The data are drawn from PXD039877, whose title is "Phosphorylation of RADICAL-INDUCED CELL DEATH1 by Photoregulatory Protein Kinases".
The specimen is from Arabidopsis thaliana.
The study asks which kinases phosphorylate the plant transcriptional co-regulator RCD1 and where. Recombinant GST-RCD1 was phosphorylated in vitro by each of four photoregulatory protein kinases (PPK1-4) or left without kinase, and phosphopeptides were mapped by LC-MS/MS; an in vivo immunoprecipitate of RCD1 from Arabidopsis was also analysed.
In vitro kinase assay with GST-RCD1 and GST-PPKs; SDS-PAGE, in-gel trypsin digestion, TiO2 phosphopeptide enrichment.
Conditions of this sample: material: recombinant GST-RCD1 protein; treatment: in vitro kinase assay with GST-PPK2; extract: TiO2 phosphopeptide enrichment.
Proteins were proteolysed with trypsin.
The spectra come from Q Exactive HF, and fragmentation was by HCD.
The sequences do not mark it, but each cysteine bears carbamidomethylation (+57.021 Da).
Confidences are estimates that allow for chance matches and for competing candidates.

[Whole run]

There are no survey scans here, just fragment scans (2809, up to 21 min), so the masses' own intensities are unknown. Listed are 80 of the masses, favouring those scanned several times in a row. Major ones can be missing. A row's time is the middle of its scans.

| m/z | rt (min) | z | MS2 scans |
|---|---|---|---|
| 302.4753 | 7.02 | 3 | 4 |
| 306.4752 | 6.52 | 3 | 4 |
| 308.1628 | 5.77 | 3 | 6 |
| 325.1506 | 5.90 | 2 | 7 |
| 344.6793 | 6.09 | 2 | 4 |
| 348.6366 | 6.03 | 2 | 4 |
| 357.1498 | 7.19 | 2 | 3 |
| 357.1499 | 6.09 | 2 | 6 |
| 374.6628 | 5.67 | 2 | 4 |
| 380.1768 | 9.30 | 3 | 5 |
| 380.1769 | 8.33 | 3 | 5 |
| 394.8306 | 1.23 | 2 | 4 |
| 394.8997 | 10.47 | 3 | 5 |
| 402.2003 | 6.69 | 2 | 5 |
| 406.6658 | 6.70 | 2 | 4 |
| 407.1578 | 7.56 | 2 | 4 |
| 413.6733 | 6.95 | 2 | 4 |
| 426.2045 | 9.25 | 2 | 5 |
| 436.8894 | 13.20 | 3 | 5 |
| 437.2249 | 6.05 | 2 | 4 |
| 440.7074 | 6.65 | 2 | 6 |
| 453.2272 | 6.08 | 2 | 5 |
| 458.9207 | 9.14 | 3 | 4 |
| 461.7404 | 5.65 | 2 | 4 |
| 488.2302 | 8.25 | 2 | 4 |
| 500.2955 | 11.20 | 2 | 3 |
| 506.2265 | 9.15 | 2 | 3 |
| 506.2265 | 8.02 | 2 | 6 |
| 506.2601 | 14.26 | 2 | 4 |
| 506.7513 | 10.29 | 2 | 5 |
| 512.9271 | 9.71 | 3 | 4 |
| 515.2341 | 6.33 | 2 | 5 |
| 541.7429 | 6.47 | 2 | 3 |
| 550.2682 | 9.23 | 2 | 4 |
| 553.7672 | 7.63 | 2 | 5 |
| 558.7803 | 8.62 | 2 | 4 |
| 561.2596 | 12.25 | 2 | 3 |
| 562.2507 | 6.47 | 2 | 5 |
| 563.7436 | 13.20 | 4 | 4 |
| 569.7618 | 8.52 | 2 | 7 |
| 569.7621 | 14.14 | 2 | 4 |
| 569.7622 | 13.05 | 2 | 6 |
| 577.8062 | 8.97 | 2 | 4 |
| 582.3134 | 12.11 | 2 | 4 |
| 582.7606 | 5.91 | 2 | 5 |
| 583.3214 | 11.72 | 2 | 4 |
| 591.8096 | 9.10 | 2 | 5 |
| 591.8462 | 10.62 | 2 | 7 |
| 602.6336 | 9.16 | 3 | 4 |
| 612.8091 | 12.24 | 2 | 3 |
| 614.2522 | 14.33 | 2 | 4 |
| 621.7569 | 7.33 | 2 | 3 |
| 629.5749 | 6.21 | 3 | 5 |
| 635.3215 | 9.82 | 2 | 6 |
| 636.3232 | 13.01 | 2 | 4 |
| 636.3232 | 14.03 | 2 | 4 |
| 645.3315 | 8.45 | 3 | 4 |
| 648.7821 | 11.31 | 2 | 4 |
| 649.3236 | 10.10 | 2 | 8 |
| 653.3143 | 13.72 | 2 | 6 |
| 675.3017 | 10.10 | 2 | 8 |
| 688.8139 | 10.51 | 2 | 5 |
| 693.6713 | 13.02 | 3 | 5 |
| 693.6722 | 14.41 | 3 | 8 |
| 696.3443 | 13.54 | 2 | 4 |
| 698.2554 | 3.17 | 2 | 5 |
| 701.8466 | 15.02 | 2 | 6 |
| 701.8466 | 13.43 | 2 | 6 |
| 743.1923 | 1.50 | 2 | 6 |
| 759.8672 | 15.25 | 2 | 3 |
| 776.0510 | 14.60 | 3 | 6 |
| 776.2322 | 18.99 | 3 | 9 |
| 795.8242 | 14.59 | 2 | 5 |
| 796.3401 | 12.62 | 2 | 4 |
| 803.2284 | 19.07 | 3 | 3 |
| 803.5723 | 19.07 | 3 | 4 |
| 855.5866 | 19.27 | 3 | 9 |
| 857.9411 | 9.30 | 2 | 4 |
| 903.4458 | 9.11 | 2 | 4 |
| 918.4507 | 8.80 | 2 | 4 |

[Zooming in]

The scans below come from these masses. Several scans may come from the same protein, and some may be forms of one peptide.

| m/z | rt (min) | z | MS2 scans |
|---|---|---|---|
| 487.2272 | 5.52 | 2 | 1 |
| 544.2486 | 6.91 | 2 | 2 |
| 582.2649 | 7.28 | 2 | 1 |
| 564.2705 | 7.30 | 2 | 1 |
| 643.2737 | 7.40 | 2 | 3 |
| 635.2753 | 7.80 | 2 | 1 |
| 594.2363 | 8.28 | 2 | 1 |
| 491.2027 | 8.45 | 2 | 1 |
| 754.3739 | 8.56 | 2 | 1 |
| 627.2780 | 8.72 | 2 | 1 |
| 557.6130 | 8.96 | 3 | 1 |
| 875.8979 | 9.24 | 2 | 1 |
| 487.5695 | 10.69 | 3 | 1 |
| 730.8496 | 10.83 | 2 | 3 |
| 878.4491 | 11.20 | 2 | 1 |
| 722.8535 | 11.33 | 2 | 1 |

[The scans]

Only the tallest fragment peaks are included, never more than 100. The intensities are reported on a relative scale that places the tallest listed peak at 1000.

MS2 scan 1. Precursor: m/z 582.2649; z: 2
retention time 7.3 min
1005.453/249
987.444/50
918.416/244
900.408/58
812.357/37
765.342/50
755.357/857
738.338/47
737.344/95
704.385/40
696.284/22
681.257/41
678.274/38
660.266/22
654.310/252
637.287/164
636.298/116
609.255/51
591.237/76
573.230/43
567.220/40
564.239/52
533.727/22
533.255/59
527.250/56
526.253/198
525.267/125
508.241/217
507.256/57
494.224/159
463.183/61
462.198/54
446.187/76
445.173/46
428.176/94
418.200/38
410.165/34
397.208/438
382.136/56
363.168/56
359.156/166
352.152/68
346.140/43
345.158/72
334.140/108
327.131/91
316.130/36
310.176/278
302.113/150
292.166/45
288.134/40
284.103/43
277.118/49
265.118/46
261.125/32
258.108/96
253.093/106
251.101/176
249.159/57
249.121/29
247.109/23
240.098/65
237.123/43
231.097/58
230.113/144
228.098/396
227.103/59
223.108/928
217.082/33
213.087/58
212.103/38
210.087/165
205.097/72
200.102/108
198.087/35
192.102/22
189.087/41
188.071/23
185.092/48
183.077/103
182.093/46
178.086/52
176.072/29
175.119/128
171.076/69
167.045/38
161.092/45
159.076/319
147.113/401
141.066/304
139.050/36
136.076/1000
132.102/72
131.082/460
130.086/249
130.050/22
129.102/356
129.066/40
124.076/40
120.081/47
Proposed sequence: GTSYTQ[+0.9840]QSYK
Assignment confidence: 80%
Lower-ranked matches: GTSYTQQ[+0.9840]SYK (20%)
Protein: a variant or close relative of non-specific serine/threonine protein kinase (AXX17_At3g03350, A0A384KXE3)
Peak annotations under the best match: y1 +K (147.113); y2 +Y (310.176); y3 +S (397.208); y4 +Q (525.267); y5 +Q[+0.9840] (654.310); y6 +T (755.357); y7 +Y (918.416); y8 +S (1005.453); b2 +GT (159.076); y1-H2O (129.102); y1-NH3 (130.086); y2-H2O (292.166); y4-H2O (507.256); y4-NH3 (508.241); y5-H2O (636.298); y5-NH3 (637.287); y6-H2O (737.344); y7-H2O (900.408); y8-H2O (987.444); y8-H2O++ (494.224); b2-H2O (141.066); b3-H2O (228.098); a2 (131.082); internal-TS-CO (161.092); internal-TS-H2O (171.076); internal-TS (189.087); internal-TQ[+0.9840]-H2O (213.087); internal-SY-CO (223.108); internal-Q[+0.9840]Q-CO (230.113); internal-TQ[+0.9840] (231.097); internal-YT-CO (237.123); internal-YT-H2O (247.109); internal-SY (251.101); internal-Q[+0.9840]Q (258.108); internal-YT (265.118); internal-TSY-H2O (334.140); internal-TSY (352.152); internal-TQ[+0.9840]Q (359.156); internal-TQ[+0.9840]QS (446.187); imm Y (136.076)

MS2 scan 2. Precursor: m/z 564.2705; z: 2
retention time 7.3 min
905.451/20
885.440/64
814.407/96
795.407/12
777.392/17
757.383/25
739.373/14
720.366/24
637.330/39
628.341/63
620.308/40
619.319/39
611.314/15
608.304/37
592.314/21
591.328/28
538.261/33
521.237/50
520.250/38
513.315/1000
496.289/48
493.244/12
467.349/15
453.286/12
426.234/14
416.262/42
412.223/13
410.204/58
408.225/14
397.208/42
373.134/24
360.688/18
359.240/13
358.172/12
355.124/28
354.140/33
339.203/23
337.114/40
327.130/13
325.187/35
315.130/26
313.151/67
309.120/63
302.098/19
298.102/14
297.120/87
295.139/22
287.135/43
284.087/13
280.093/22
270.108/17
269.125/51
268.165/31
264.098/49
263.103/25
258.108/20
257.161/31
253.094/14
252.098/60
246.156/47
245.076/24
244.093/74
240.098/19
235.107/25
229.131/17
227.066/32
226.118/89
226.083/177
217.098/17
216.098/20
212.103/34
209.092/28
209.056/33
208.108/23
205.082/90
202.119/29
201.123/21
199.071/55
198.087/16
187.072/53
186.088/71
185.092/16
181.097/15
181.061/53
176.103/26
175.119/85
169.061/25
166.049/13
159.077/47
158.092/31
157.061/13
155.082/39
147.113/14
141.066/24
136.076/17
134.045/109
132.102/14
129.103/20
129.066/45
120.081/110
Proposed sequence: QPSPQVTGQAD
Assignment confidence: 99%
Protein: non-specific serine/threonine protein kinase (PPK2, Q9FK52)
Peak annotations: y1 +D (134.045); y2 +A (205.082); b2 +QP (226.118); b3 +S (313.151); b4 +P (410.204); b5 +Q (538.261); b6 +V (637.330); b8 +TG (795.407); y2-H2O (187.072); y3-H2O (315.130); y4-NH3 (373.134); b2-H2O (208.108); b2-NH3 (209.092); b3-H2O (295.139); b5-H2O (520.250); b5-NH3 (521.237); b6-H2O (619.319); b6-NH3 (620.308); b7-H2O (720.366); b8-H2O (777.392); b9-H2O (905.451)

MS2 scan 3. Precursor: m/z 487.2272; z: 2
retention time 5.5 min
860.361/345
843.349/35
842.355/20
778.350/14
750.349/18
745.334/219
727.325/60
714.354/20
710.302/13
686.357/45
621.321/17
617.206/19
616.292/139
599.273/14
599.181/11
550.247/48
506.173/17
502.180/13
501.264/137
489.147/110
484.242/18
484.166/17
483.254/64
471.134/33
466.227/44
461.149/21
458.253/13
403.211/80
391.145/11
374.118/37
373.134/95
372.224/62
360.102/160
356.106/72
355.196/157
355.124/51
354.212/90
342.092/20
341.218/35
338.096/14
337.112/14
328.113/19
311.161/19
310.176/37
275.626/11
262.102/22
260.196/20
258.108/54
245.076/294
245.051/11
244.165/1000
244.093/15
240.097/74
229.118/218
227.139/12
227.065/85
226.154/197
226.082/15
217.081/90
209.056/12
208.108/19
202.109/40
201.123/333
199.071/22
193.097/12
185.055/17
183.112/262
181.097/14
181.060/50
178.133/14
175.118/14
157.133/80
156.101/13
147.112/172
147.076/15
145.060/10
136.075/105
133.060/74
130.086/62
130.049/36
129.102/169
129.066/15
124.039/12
Proposed sequence: LDEDEQPK
Assignment confidence: 99%
Protein: a variant or close relative of non-specific serine/threonine protein kinase (AXX17_At3g03350, A0A384KXE3)
Peak annotations: y1 +K (147.112); y2 +P (244.165); y3 +Q (372.224); y4 +E (501.264); y5 +D (616.292); y6 +E (745.334); y7 +D (860.361); b2 +LD (229.118); y1-H2O (129.102); y1-NH3 (130.086); y2-H2O (226.154); y2-NH3 (227.139); y3-H2O (354.212); y3-NH3 (355.196); y4-H2O (483.254); y4-NH3 (484.242); y6-H2O (727.325); y7-H2O (842.355); a2 (201.123); internal-DE-CO (217.081); internal-DE-H2O (227.065); internal-EQ-H2O (240.097); internal-DE (245.076); internal-EQ (258.108); internal-DED-H2O (342.092); internal-DEQ-H2O (355.124); internal-EDE-H2O (356.106); internal-DED (360.102); internal-DEQ (373.134); internal-EDE (374.118); internal-DEDE (489.147); internal-EDEQ (502.180)

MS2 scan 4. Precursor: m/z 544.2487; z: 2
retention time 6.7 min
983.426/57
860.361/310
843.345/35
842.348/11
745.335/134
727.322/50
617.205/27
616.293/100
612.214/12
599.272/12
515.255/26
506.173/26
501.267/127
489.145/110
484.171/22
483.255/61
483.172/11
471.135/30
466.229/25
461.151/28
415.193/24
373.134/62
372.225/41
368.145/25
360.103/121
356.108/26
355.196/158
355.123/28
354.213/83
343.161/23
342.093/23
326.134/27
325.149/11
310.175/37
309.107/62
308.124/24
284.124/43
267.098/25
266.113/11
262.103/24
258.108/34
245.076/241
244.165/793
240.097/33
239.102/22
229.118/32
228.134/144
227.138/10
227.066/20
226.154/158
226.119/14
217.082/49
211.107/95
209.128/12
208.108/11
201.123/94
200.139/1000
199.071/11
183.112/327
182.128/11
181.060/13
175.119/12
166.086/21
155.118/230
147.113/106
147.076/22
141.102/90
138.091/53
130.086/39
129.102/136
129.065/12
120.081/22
Relative to scan 3, this peptide measures about 114.04 Da heavier. Shared peaks include that scan's y1, y2, y3, y4, y5, y6 and y7. Moved by the same mass: scan 3's b2 to 343.161 (b3 here).
Proposed sequence: NLDEDEQPK
Assignment confidence: 99%
Protein: a variant or close relative of non-specific serine/threonine protein kinase (AXX17_At3g03350, A0A384KXE3)
Peak annotations: y1 +K (147.113); y2 +P (244.165); y3 +Q (372.225); y4 +E (501.267); y5 +D (616.293); y6 +E (745.335); y7 +D (860.361); b2 +NL (228.134); b3 +D (343.161); y1-H2O (129.102); y1-NH3 (130.086); y2-H2O (226.154); y2-NH3 (227.138); y3-H2O (354.213); y3-NH3 (355.196); y4-H2O (483.255); y5-NH3 (599.272); y6-H2O (727.322); y7-H2O (842.348); b2-NH3 (211.107); b3-H2O (325.149); b3-NH3 (326.134); a2 (200.139); internal-LD-CO (201.123); internal-DE-CO (217.082); internal-QP (226.119); internal-DE-H2O (227.066); internal-LD (229.118); internal-EQ-H2O (240.097); internal-DE (245.076); internal-EQ (258.108); internal-DED-H2O (342.093); internal-DEQ-H2O (355.123); internal-DED (360.103); internal-DEQ (373.134); internal-DEDE (489.145)

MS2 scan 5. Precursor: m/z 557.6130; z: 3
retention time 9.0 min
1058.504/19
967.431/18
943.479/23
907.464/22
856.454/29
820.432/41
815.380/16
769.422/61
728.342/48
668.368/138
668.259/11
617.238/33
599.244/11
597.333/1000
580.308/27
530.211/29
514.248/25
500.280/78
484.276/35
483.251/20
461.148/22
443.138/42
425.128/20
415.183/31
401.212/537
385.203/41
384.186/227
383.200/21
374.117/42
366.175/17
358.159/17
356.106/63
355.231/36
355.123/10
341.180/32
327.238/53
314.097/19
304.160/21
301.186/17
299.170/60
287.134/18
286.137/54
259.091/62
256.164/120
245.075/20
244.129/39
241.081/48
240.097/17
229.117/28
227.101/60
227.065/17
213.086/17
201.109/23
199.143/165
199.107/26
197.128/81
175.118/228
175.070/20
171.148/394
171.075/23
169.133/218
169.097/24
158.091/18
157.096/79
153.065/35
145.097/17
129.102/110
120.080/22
Proposed sequence: VVGVEEDSSTAPVPER
Assignment confidence: 99%
Protein: a variant or close relative of non-specific serine/threonine protein kinase (AXX17_At3g03350, A0A384KXE3)
Peak annotations: y1 +R (175.118); y2 +E (304.160); y3 +P (401.212); y3++ (201.109); y4 +V (500.280); y5 +P (597.333); y5++ (299.170); y6 +A (668.368); y7 +T (769.422); y8 +S (856.454); y9 +S (943.479); y10 +D (1058.504); b2 +VV (199.143); b3 +G (256.164); b4 +V (355.231); b5 +E (484.276); b7 +ED (728.342); b8 +S (815.380); y1-NH3 (158.091); y2-NH3 (287.134); y3-H2O (383.200); y3-NH3 (384.186); y4-NH3 (483.251); y5-NH3 (580.308); a2 (171.148); a4 (327.238); internal-VG-CO (129.102); internal-VG (157.096); internal-AP (169.097); internal-PV-CO (169.133); internal-SS (175.070); internal-PV (197.128); internal-PE-CO (199.107); internal-ED-H2O (227.065); internal-PE (227.101); internal-VE (229.117); internal-EE-H2O (241.081); internal-ED (245.075); internal-EE (259.091); internal-GVE (286.137); internal-EED-H2O (356.106); internal-VEE (358.159); internal-EED (374.117); internal-GVEE (415.183); internal-EEDS (461.148)

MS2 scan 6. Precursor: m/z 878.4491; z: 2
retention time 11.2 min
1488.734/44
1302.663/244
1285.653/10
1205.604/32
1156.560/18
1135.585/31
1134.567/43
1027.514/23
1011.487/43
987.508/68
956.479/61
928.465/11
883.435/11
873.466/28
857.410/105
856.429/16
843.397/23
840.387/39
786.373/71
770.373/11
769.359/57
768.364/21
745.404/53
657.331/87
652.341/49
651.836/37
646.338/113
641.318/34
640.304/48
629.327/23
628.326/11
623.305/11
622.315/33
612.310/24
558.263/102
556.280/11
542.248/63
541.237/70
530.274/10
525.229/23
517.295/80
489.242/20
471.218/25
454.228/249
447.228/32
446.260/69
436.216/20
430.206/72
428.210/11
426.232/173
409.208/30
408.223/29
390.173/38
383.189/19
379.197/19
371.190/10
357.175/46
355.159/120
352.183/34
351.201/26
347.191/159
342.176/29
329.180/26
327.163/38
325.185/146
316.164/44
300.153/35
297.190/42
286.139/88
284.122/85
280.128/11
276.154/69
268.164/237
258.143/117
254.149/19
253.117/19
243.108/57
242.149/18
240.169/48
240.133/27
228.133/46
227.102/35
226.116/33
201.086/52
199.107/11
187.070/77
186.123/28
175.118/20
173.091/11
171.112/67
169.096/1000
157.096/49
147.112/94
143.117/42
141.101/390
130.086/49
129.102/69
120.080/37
Proposed sequence: PAVGEPAFNQVEAVAEK
Assignment confidence: 99%
Protein: non-specific serine/threonine protein kinase (PPK2, Q9FK52)
Peak annotations: y1 +K (147.112); y2 +E (276.154); y3 +A (347.191); y4 +V (446.260); y5 +A (517.295); y6 +E (646.338); y7 +V (745.404); y8 +Q (873.466); y9 +N (987.508); y10 +F (1134.567); y11 +A (1205.604); y12 +P (1302.663); y12++ (651.836); y14 +GE (1488.734); b2 +PA (169.096); b3 +V (268.164); b4 +G (325.185); b5 +E (454.228); b7 +PA (622.315); b10 +FNQ (1011.487); y1-H2O (129.102); y1-NH3 (130.086); y2-H2O (258.143); y3-H2O (329.180); y6-H2O (628.326); y8-NH3 (856.429); b5-H2O (436.216); a2 (141.101); a3 (240.169); a4 (297.190); a5 (426.232); internal-AV-CO (143.117); internal-VG (157.096); internal-AV (171.112); internal-EA-CO (173.091); internal-GE (187.070); internal-EP-CO (199.107); internal-EA (201.086); internal-EP (227.102); internal-QV (228.133); internal-AVA (242.149); internal-NQ (243.108); internal-GEP (284.122); internal-VGE (286.139); internal-VEA (300.153); internal-PAF (316.164); internal-NQV (342.176); internal-GEPA (355.159); internal-QVE (357.175); internal-EAVA (371.190); internal-VGEP (383.189); internal-FNQ (390.173); internal-QVEA (428.210); internal-PAFN (430.206); internal-NQVE (471.218); internal-FNQV (489.242); internal-PAFNQ (558.263); internal-PAFNQV (657.331); imm F (120.080); y12++ iso1 (652.341)

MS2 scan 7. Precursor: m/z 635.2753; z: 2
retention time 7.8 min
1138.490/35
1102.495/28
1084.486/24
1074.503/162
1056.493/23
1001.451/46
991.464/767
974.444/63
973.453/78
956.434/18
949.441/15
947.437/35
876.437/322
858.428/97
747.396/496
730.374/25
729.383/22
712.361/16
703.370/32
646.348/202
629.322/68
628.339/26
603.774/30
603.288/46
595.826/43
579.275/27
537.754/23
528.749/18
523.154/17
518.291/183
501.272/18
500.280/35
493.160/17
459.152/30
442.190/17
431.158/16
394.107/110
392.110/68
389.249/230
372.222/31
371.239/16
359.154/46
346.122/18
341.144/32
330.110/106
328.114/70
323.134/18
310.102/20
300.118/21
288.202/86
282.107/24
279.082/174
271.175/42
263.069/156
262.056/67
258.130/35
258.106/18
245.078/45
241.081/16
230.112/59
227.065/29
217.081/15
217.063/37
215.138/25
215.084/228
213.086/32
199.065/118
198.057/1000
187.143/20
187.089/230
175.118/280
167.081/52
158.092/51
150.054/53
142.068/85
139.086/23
Proposed sequence: MM[+15.9949]DETQETLR
Assignment confidence: 95%
Protein: a variant or close relative of non-specific serine/threonine protein kinase (AXX17_At3g03350, A0A384KXE3)
Peak annotations: y1 +R (175.118); y2 +L (288.202); y3 +T (389.249); y4 +E (518.291); y5 +Q (646.348); y6 +T (747.396); y7 +E (876.437); y8 +D (991.464); y9 +M[+15.9949] (1138.490); b2 +MM[+15.9949] (279.082); b3 +D (394.107); b4 +E (523.154); y1-NH3 (158.092); y2-NH3 (271.175); y3-H2O (371.239); y3-NH3 (372.222); y4-H2O (500.280); y5-H2O (628.339); y5-NH3 (629.322); y6-H2O (729.383); y6-NH3 (730.374); y7-H2O (858.428); y8-H2O (973.453); y8-NH3 (974.444); y9-CH4SO (1074.503); b2-CH4SO (215.084); b3-CH4SO (330.110); b4-CH4SO (459.152); internal-TL-CO (187.143); internal-TL (215.138); internal-DE-CO (217.081); internal-DE-H2O (227.065); internal-TQ (230.112); internal-DE (245.078); internal-QE (258.106); internal-M[+15.9949]D (263.069); internal-DET-H2O (328.114); internal-ETQ-H2O (341.144); internal-DET (346.122); internal-ETQ (359.154); internal-M[+15.9949]DE (392.110); internal-M[+15.9949]DET (493.160)

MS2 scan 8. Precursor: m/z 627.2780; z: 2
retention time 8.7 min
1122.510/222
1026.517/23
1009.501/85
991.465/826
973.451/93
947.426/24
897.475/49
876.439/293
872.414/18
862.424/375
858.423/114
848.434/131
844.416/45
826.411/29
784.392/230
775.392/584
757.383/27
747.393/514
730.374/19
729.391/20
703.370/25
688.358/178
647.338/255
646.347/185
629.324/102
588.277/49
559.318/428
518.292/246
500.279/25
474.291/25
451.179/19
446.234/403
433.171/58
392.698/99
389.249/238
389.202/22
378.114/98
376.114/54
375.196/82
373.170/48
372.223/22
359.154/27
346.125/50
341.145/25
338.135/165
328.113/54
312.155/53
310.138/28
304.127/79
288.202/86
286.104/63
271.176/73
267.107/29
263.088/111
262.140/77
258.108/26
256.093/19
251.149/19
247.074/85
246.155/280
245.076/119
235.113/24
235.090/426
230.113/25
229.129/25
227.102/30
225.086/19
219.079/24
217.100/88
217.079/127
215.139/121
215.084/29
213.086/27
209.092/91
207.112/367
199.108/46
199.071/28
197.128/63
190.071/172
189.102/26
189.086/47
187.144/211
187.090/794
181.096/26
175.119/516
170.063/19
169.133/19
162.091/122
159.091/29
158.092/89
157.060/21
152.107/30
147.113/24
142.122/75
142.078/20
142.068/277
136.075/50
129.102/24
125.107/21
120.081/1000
Relative to scan 7, the neutral mass is about 15.99 Da lighter. Shared peaks include scan 7's y1, y2, y3, y4, y5, y6, y7 and y8. Moved by the same mass: that scan's b2 to 263.088, b3 to 378.114, y9 to 1122.510.
Proposed sequence: MMDETQETLR
Assignment confidence: 99%
Protein: a variant or close relative of non-specific serine/threonine protein kinase (AXX17_At3g03350, A0A384KXE3)
Peak annotations: y1 +R (175.119); y2 +L (288.202); y3 +T (389.249); y4 +E (518.292); y5 +Q (646.347); y6 +T (747.393); y7 +E (876.439); y8 +D (991.465); y9 +M (1122.510); b2 +MM (263.088); b3 +D (378.114); y1-NH3 (158.092); y2-NH3 (271.176); y3-NH3 (372.223); y4-H2O (500.279); y5-NH3 (629.324); y6-H2O (729.391); y6-NH3 (730.374); y7-H2O (858.423); y8-H2O (973.451); b2-H2O (245.076); a2 (235.090); internal-DET-H2O (328.113); internal-ETQ-H2O (341.145); internal-DET (346.125); internal-ETQ (359.154); internal-MDE (376.114)

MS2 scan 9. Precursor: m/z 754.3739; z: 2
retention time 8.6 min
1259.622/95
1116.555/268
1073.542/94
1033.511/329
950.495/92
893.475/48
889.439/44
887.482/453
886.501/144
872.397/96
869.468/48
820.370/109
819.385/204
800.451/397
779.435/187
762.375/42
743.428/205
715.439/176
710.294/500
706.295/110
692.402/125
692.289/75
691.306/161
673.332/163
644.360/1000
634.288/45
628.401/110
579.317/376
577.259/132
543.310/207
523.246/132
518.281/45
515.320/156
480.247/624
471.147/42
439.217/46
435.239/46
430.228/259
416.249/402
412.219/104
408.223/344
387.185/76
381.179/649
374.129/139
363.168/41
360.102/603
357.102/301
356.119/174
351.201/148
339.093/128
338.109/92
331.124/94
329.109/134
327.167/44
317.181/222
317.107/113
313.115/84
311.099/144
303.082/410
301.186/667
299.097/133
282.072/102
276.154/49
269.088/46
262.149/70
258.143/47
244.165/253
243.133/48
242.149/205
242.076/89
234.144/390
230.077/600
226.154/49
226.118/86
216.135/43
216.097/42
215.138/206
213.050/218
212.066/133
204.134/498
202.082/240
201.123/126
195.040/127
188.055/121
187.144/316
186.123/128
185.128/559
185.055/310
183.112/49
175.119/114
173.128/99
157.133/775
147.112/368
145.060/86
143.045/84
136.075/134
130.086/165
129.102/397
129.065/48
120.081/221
Proposed sequence: IAGSDNGNSLVVM[+15.9949]SK
Assignment confidence: 99%
Protein: a variant or close relative of non-specific serine/threonine protein kinase (AXX17_At3g03350, A0A384KXE3)
Peak annotations: y1 +K (147.112); y2 +S (234.144); y3 +M[+15.9949] (381.179); y4 +V (480.247); y5 +V (579.317); y6 +L (692.402); y7 +S (779.435); y8 +N (893.475); y9 +G (950.495); b2 +IA (185.128); b3 +G (242.149); y1-H2O (129.102); y1-NH3 (130.086); y2-H2O (216.135); y3-CH4SO (317.181); y3-H2O (363.168); y4-CH4SO (416.249); y5-CH4SO (515.320); y6-CH4SO (628.401); y9-CH4SO (886.501); y13-CH4SO (1259.622); a2 (157.133); internal-AGS (216.097); internal-SDN-H2O (299.097); internal-SDN (317.107); internal-AGSD (331.124); internal-GSDN (374.129)

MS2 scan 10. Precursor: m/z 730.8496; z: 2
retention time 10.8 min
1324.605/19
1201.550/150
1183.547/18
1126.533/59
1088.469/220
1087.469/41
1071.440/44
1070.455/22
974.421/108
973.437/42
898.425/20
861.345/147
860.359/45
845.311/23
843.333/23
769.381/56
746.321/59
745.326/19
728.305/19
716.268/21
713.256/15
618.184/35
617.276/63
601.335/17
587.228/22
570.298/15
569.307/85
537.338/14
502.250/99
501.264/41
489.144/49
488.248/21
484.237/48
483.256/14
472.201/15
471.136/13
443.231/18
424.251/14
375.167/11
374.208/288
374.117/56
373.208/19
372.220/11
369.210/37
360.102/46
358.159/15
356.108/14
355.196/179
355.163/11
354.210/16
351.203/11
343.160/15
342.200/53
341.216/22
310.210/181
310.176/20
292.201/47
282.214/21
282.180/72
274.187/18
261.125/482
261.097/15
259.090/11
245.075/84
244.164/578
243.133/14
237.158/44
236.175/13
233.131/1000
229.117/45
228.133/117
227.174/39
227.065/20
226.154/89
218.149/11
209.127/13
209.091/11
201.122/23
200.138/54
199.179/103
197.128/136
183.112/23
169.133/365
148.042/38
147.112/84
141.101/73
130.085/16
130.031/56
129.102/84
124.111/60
Compared with scan 4, this peptide measures about 373.20 Da heavier. The peaks in common include that scan's y1, y2, y3, y4, y6 and y7. Moved by the same mass: scan 4's b2 to 601.335 (b5 here).
Proposed sequence: M[+15.9949]LLNLDEDEQPK
Assignment confidence: 99%
Protein: a variant or close relative of non-specific serine/threonine protein kinase (AXX17_At3g03350, A0A384KXE3)
Peak annotations: y1 +K (147.112); y2 +P (244.164); y3 +Q (372.220); y4 +E (501.264); y6 +ED (745.326); y7 +D (860.359); y8 +L (973.437); y9 +N (1087.469); b2 +M[+15.9949]L (261.125); b3 +L (374.208); b4 +N (488.248); b5 +L (601.335); y1-H2O (129.102); y1-NH3 (130.085); y2-H2O (226.154); y3-H2O (354.210); y3-NH3 (355.196); y4-H2O (483.256); y4-NH3 (484.237); y6-NH3 (728.305); y7-NH3 (843.333); y9-NH3 (1070.455); y10-NH3 (1183.547); b2-CH4SO (197.128); b3-CH4SO (310.210); b4-CH4SO (424.251); b5-CH4SO (537.338); a2 (233.131); internal-LL-CO (199.179); internal-LN-CO (200.138); internal-LD-CO (201.122); internal-DE-H2O (227.065); internal-LL (227.174); internal-LN (228.133); internal-LD (229.117); internal-DE (245.075); internal-LLN (341.216); internal-NLD (343.160); internal-EDE-H2O (356.108); internal-LDE (358.159); internal-DED (360.102); internal-EDE (374.117); internal-NLDE (472.201); internal-DEDE (489.144)

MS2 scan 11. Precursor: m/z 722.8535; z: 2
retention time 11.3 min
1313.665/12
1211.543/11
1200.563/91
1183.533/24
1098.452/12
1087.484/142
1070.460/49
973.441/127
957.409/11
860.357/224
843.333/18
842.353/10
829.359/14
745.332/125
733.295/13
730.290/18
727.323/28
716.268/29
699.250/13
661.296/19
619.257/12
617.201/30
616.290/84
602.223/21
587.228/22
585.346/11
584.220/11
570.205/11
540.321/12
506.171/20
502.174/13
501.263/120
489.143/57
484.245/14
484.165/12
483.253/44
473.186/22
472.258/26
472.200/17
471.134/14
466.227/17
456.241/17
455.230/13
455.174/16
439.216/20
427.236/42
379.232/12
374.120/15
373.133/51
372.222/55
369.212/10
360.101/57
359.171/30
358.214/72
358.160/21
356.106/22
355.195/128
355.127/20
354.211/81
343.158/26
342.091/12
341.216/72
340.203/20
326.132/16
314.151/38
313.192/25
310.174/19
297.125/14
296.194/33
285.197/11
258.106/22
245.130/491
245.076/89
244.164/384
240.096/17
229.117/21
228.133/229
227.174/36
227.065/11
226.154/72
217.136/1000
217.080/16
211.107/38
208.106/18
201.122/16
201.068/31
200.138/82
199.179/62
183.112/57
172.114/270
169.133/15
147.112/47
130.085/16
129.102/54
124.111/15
Compared with scan 10, the neutral mass is about 15.99 Da lighter. Recurring here: scan 10's y1, y2, y3, y4, y6, y7, y8 and y9. Shifted by that mass: scan 10's b2 to 245.130, b3 to 358.214, b4 to 472.258.
Proposed sequence: MLLNLDEDEQPK
Assignment confidence: 99%
Protein: a variant or close relative of non-specific serine/threonine protein kinase (AXX17_At3g03350, A0A384KXE3)
Peak annotations: y1 +K (147.112); y2 +P (244.164); y3 +Q (372.222); y4 +E (501.263); y5 +D (616.290); y6 +E (745.332); y7 +D (860.357); y8 +L (973.441); y9 +N (1087.484); y10 +L (1200.563); b2 +ML (245.130); b3 +L (358.214); b4 +N (472.258); y1-H2O (129.102); y1-NH3 (130.085); y2-H2O (226.154); y3-H2O (354.211); y3-NH3 (355.195); y4-H2O (483.253); y6-H2O (727.323); y7-H2O (842.353); y7-NH3 (843.333); y9-NH3 (1070.460); b3-H2O (340.203); b4-NH3 (455.230); b10-H2O (1183.533); a2 (217.136); internal-LL-CO (199.179); internal-LN-CO (200.138); internal-LD-CO (201.122); internal-DE-CO (217.080); internal-DE-H2O (227.065); internal-LL (227.174); internal-LN (228.133); internal-LD (229.117); internal-EQ-H2O (240.096); internal-DE (245.076); internal-EQ (258.106); internal-LLN (341.216); internal-DED-H2O (342.091); internal-NLD (343.158); internal-EDE-H2O (356.106); internal-LDE (358.160); internal-DED (360.101); internal-DEQ (373.133); internal-EDE (374.120); internal-LNLD (456.241); internal-NLDE (472.200); internal-LDED (473.186); internal-DEDE (489.143); internal-EDEQ (502.174)

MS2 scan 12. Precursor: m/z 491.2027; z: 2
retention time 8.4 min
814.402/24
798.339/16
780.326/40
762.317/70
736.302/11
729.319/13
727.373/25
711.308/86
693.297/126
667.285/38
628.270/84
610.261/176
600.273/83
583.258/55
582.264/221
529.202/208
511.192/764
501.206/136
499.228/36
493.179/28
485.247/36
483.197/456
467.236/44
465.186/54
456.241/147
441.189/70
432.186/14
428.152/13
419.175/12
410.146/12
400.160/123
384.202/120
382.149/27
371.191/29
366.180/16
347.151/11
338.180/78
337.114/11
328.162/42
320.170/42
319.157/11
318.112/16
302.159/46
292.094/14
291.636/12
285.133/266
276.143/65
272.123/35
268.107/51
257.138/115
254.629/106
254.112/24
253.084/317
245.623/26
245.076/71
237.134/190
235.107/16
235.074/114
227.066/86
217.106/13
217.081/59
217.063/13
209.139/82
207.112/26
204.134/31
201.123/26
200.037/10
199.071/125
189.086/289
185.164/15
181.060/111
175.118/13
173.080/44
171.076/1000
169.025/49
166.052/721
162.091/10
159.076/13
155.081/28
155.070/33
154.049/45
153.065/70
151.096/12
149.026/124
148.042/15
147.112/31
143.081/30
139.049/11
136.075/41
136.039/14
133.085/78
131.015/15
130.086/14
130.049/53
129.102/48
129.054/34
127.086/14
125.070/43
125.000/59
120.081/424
Proposed sequence: EDFHVTSM[+15.9949]
Assignment confidence: 99%
Protein: a variant or close relative of non-specific serine/threonine protein kinase (AXX17_At3g03350, A0A384KXE3)
Peak annotations: y1 +M[+15.9949] (166.052); y2 +S (253.084); b2 +ED (245.076); b4 +FH (529.202); b5 +V (628.270); b6 +T (729.319); y1-H2O (148.042); y2-CH4SO (189.086); y2-H2O (235.074); b2-H2O (227.066); b4-H2O (511.192); b5-H2O (610.261); b6-H2O (711.308); b7-H2O (798.339); a2 (217.081); a4 (501.206); a5 (600.273); internal-HVT-H2O (320.170); internal-HVT (338.180); internal-FHV (384.202); internal-DFH (400.160); internal-FHVT (485.247); internal-DFHV (499.228); imm F (120.081)

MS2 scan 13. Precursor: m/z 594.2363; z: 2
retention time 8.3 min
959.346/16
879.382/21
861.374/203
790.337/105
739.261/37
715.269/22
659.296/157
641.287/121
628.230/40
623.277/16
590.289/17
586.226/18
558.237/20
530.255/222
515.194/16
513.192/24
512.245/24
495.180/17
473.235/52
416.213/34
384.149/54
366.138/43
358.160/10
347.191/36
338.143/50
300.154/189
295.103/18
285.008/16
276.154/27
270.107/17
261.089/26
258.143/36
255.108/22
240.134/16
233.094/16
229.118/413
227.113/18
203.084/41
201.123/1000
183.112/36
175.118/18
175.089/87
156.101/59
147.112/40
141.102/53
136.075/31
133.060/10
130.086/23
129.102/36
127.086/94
Proposed sequence: DIAMEGGS[+79.9663]AEK
Assignment confidence: 98%
Protein: a variant or close relative of non-specific serine/threonine protein kinase (AXX17_At3g03350, A0A384KXE3)
Peak annotations: y1 +K (147.112); y2 +E (276.154); y3 +A (347.191); y6 +GGS[+79.9663] (628.230); y9 +AME (959.346); b2 +DI (229.118); b3 +A (300.154); y1-H2O (129.102); y1-NH3 (130.086); y2-H2O (258.143); y4-H3PO4 (416.213); y5-H3PO4 (473.235); y6-H3PO4 (530.255); y7-H3PO4 (659.296); y7-H2O (739.261); y8-H3PO4 (790.337); y9-H3PO4 (861.374); a2 (201.123); internal-AM-CO (175.089); internal-AM (203.084); internal-ME-CO (233.094); internal-ME (261.089)

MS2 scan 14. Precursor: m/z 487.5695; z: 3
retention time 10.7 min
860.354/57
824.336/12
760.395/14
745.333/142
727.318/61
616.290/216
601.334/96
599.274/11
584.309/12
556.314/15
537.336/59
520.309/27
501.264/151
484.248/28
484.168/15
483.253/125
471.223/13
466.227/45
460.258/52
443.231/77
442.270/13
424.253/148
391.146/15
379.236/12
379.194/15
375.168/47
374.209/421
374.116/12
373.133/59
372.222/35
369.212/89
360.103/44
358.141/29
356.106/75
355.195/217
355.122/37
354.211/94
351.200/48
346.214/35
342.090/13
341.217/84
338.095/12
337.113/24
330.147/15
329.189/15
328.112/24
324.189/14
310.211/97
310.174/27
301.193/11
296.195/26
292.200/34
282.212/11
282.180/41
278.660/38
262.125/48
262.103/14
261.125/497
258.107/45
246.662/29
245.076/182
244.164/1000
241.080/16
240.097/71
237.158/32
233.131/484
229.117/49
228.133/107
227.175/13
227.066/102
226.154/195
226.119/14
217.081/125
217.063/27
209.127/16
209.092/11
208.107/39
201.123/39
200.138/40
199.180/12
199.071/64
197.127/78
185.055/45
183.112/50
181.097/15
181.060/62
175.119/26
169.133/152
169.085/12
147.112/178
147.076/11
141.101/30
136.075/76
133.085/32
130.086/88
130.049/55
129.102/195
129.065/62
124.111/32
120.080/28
The same neutral mass as scan 10, at another charge and at about the same time. Shared peaks include scan 10's b3, b5, y1, y2, y3, y4, y6 and y7.
Proposed sequence: M[+15.9949]LLNLDEDEQPK
Assignment confidence: 99%
Protein: a variant or close relative of non-specific serine/threonine protein kinase (AXX17_At3g03350, A0A384KXE3)
Peak annotations: y1 +K (147.112); y2 +P (244.164); y3 +Q (372.222); y4 +E (501.264); y5 +D (616.290); y6 +E (745.333); y7 +D (860.354); b2 +M[+15.9949]L (261.125); b3 +L (374.209); b5 +NL (601.334); y1-H2O (129.102); y1-NH3 (130.086); y2-H2O (226.154); y3-H2O (354.211); y3-NH3 (355.195); y4-H2O (483.253); y6-H2O (727.318); b2-CH4SO (197.127); b3-CH4SO (310.211); b4-CH4SO (424.253); b4-NH3 (471.223); b5-CH4SO (537.336); b5-NH3 (584.309); a2 (233.131); a3 (346.214); internal-LL-CO (199.180); internal-LN-CO (200.138); internal-LD-CO (201.123); internal-DE-CO (217.081); internal-QP (226.119); internal-DE-H2O (227.066); internal-LL (227.175); internal-LN (228.133); internal-LD (229.117); internal-EQ-H2O (240.097); internal-DE (245.076); internal-EQ (258.107); internal-LLN (341.217); internal-DED-H2O (342.090); internal-DEQ-H2O (355.122); internal-EDE-H2O (356.106); internal-DED (360.103); internal-DEQ (373.133); internal-EDE (374.116)

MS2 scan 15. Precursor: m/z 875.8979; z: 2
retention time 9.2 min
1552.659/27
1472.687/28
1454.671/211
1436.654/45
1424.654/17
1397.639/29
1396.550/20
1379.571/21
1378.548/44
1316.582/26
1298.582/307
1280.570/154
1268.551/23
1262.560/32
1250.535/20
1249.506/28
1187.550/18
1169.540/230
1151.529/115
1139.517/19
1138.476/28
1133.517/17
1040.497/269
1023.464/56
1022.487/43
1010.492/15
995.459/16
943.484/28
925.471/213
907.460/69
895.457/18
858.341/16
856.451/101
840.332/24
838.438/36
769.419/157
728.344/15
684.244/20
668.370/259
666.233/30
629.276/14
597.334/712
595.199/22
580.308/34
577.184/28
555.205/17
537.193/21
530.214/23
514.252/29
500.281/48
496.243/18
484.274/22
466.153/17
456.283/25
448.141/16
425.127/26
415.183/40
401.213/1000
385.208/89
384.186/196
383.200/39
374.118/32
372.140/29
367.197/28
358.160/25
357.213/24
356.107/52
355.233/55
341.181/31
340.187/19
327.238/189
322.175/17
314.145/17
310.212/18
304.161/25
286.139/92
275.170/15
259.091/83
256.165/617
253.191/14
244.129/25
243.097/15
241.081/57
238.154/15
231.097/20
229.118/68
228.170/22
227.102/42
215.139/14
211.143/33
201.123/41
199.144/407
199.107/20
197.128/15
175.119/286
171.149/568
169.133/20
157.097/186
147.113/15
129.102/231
Compared with scan 5, the neutral mass is about 79.96 Da heavier. The peaks in common include that scan's y1, y2, y3, y4, y5, y6, y7 and y8. Moved by the same mass: scan 5's y10 to 1138.476.
Proposed sequence: VVGVEEDS[+79.9663]STAPVPER
Assignment confidence: 95%
Protein: a variant or close relative of non-specific serine/threonine protein kinase (AXX17_At3g03350, A0A384KXE3)
Peak annotations: y1 +R (175.119); y2 +E (304.161); y3 +P (401.213); y4 +V (500.281); y5 +P (597.334); y6 +A (668.370); y7 +T (769.419); y8 +S (856.451); y10 +DS[+79.9663] (1138.476); y12 +EE (1396.550); y14 +GV (1552.659); b2 +VV (199.144); b3 +G (256.165); b4 +V (355.233); b5 +E (484.274); b7 +ED (728.344); y3-H2O (383.200); y3-NH3 (384.186); y5-NH3 (580.308); y8-H2O (838.438); y9-H3PO4 (925.471); y10-H3PO4 (1040.497); y11-H3PO4 (1169.540); y11-H2O (1249.506); y12-H3PO4 (1298.582); y12-H2O (1378.548); y13-H3PO4 (1397.639); y14-H3PO4 (1454.671); b3-H2O (238.154); a2 (171.149); a3 (228.170); a4 (327.238); a5 (456.283); internal-VG-CO (129.102); internal-VG (157.097); internal-PV-CO (169.133); internal-PV (197.128); internal-PE-CO (199.107); internal-VE-CO (201.123); internal-PE (227.102); internal-VE (229.118); internal-EE-CO (231.097); internal-EE-H2O (241.081); internal-EE (259.091); internal-GVE (286.139); internal-EED-H2O (356.107); internal-VEE (358.160); internal-EED (374.118); internal-VGVE (385.208); internal-GVEE (415.183)

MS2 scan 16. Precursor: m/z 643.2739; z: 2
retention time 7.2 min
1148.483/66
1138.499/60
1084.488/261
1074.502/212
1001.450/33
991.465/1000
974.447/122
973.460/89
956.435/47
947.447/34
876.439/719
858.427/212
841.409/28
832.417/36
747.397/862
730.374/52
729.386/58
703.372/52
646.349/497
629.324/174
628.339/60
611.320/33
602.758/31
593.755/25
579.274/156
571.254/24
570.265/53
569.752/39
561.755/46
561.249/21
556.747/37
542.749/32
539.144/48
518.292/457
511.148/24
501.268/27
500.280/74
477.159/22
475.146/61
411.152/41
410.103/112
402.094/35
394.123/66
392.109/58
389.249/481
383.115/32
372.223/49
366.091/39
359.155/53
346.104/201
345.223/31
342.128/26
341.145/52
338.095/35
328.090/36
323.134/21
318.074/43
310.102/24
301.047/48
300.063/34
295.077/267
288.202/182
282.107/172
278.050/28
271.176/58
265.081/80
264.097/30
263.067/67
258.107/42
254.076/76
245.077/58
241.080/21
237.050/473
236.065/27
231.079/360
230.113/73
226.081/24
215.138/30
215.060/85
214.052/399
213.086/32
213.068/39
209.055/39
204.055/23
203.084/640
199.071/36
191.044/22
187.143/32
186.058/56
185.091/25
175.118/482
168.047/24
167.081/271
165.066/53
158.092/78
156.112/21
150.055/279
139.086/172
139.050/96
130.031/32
Against scan 7, the neutral mass is about 16.00 Da heavier. Shared peaks include scan 7's y2, y3, y4, y5, y6, y7, y8 and y9. Shifted by that mass: that scan's b2 to 295.077, b3 to 410.103, b4 to 539.144.
Proposed sequence: M[+15.9949]M[+15.9949]DETQETLR
Assignment confidence: 99%
Protein: a variant or close relative of non-specific serine/threonine protein kinase (AXX17_At3g03350, A0A384KXE3)
Peak annotations: y1 +R (175.118); y2 +L (288.202); y3 +T (389.249); y4 +E (518.292); y5 +Q (646.349); y6 +T (747.397); y7 +E (876.439); y8 +D (991.465); y9 +M[+15.9949] (1138.499); y9++ (569.752); b2 +M[+15.9949]M[+15.9949] (295.077); b3 +D (410.103); b4 +E (539.144); y1-NH3 (158.092); y2-NH3 (271.176); y3-NH3 (372.223); y4-H2O (500.280); y4-NH3 (501.268); y5-H2O (628.339); y5-NH3 (629.324); y6-H2O (729.386); y6-NH3 (730.374); y7-H2O (858.427); y8-H2O (973.460); y8-NH3 (974.447); y9-CH4SO (1074.502); b2-CH4SO (231.079); b3-CH4SO (346.104); b4-CH4SO (475.146); a4 (511.148); internal-TL-CO (187.143); internal-TL (215.138); internal-TQ (230.113); internal-DE (245.077); internal-QE (258.107); internal-M[+15.9949]D (263.067); internal-ETQ-H2O (341.145); internal-ETQ (359.155); internal-M[+15.9949]DE (392.109)

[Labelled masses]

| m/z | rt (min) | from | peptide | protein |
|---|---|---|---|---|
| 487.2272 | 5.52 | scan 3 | LDEDEQPK | a variant or close relative of non-specific serine/threonine protein kinase (A0A384KXE3) |
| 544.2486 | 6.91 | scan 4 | NLDEDEQPK | a variant or close relative of non-specific serine/threonine protein kinase (A0A384KXE3) |
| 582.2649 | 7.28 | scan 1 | GTSYTQ[+0.9840]QSYK (site uncertain) | a variant or close relative of non-specific serine/threonine protein kinase (A0A384KXE3) |
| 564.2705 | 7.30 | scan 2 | QPSPQVTGQAD | PPK2 |
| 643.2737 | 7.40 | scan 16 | M[+15.9949]M[+15.9949]DETQETLR | a variant or close relative of non-specific serine/threonine protein kinase (A0A384KXE3) |
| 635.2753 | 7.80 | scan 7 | MM[+15.9949]DETQETLR | a variant or close relative of non-specific serine/threonine protein kinase (A0A384KXE3) |
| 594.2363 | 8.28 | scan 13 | DIAMEGGS[+79.9663]AEK | a variant or close relative of non-specific serine/threonine protein kinase (A0A384KXE3) |
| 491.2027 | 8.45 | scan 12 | EDFHVTSM[+15.9949] | a variant or close relative of non-specific serine/threonine protein kinase (A0A384KXE3) |
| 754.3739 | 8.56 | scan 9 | IAGSDNGNSLVVM[+15.9949]SK | a variant or close relative of non-specific serine/threonine protein kinase (A0A384KXE3) |
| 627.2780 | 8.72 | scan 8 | MMDETQETLR | a variant or close relative of non-specific serine/threonine protein kinase (A0A384KXE3) |
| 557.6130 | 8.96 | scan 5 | VVGVEEDSSTAPVPER | a variant or close relative of non-specific serine/threonine protein kinase (A0A384KXE3) |
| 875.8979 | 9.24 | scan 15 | VVGVEEDS[+79.9663]STAPVPER | a variant or close relative of non-specific serine/threonine protein kinase (A0A384KXE3) |
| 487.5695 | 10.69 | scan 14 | M[+15.9949]LLNLDEDEQPK | a variant or close relative of non-specific serine/threonine protein kinase (A0A384KXE3) |
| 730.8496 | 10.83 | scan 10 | M[+15.9949]LLNLDEDEQPK | a variant or close relative of non-specific serine/threonine protein kinase (A0A384KXE3) |
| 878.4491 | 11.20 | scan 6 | PAVGEPAFNQVEAVAEK | PPK2 |
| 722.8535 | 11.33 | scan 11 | MLLNLDEDEQPK | a variant or close relative of non-specific serine/threonine protein kinase (A0A384KXE3) |

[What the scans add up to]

- Scans 1, 3, 4, 5, 7, 8, 9, 10, 11, 12, 13, 14, 15 and 16: 9 peptides of non-specific serine/threonine protein kinase (AXX17_At3g03350, A0A384KXE3) or of its close relatives.
- Scans 2 and 6: 2 peptides of non-specific serine/threonine protein kinase (PPK2, Q9FK52). These scans cover residues 13-23 and 78-94 of its 691 residues.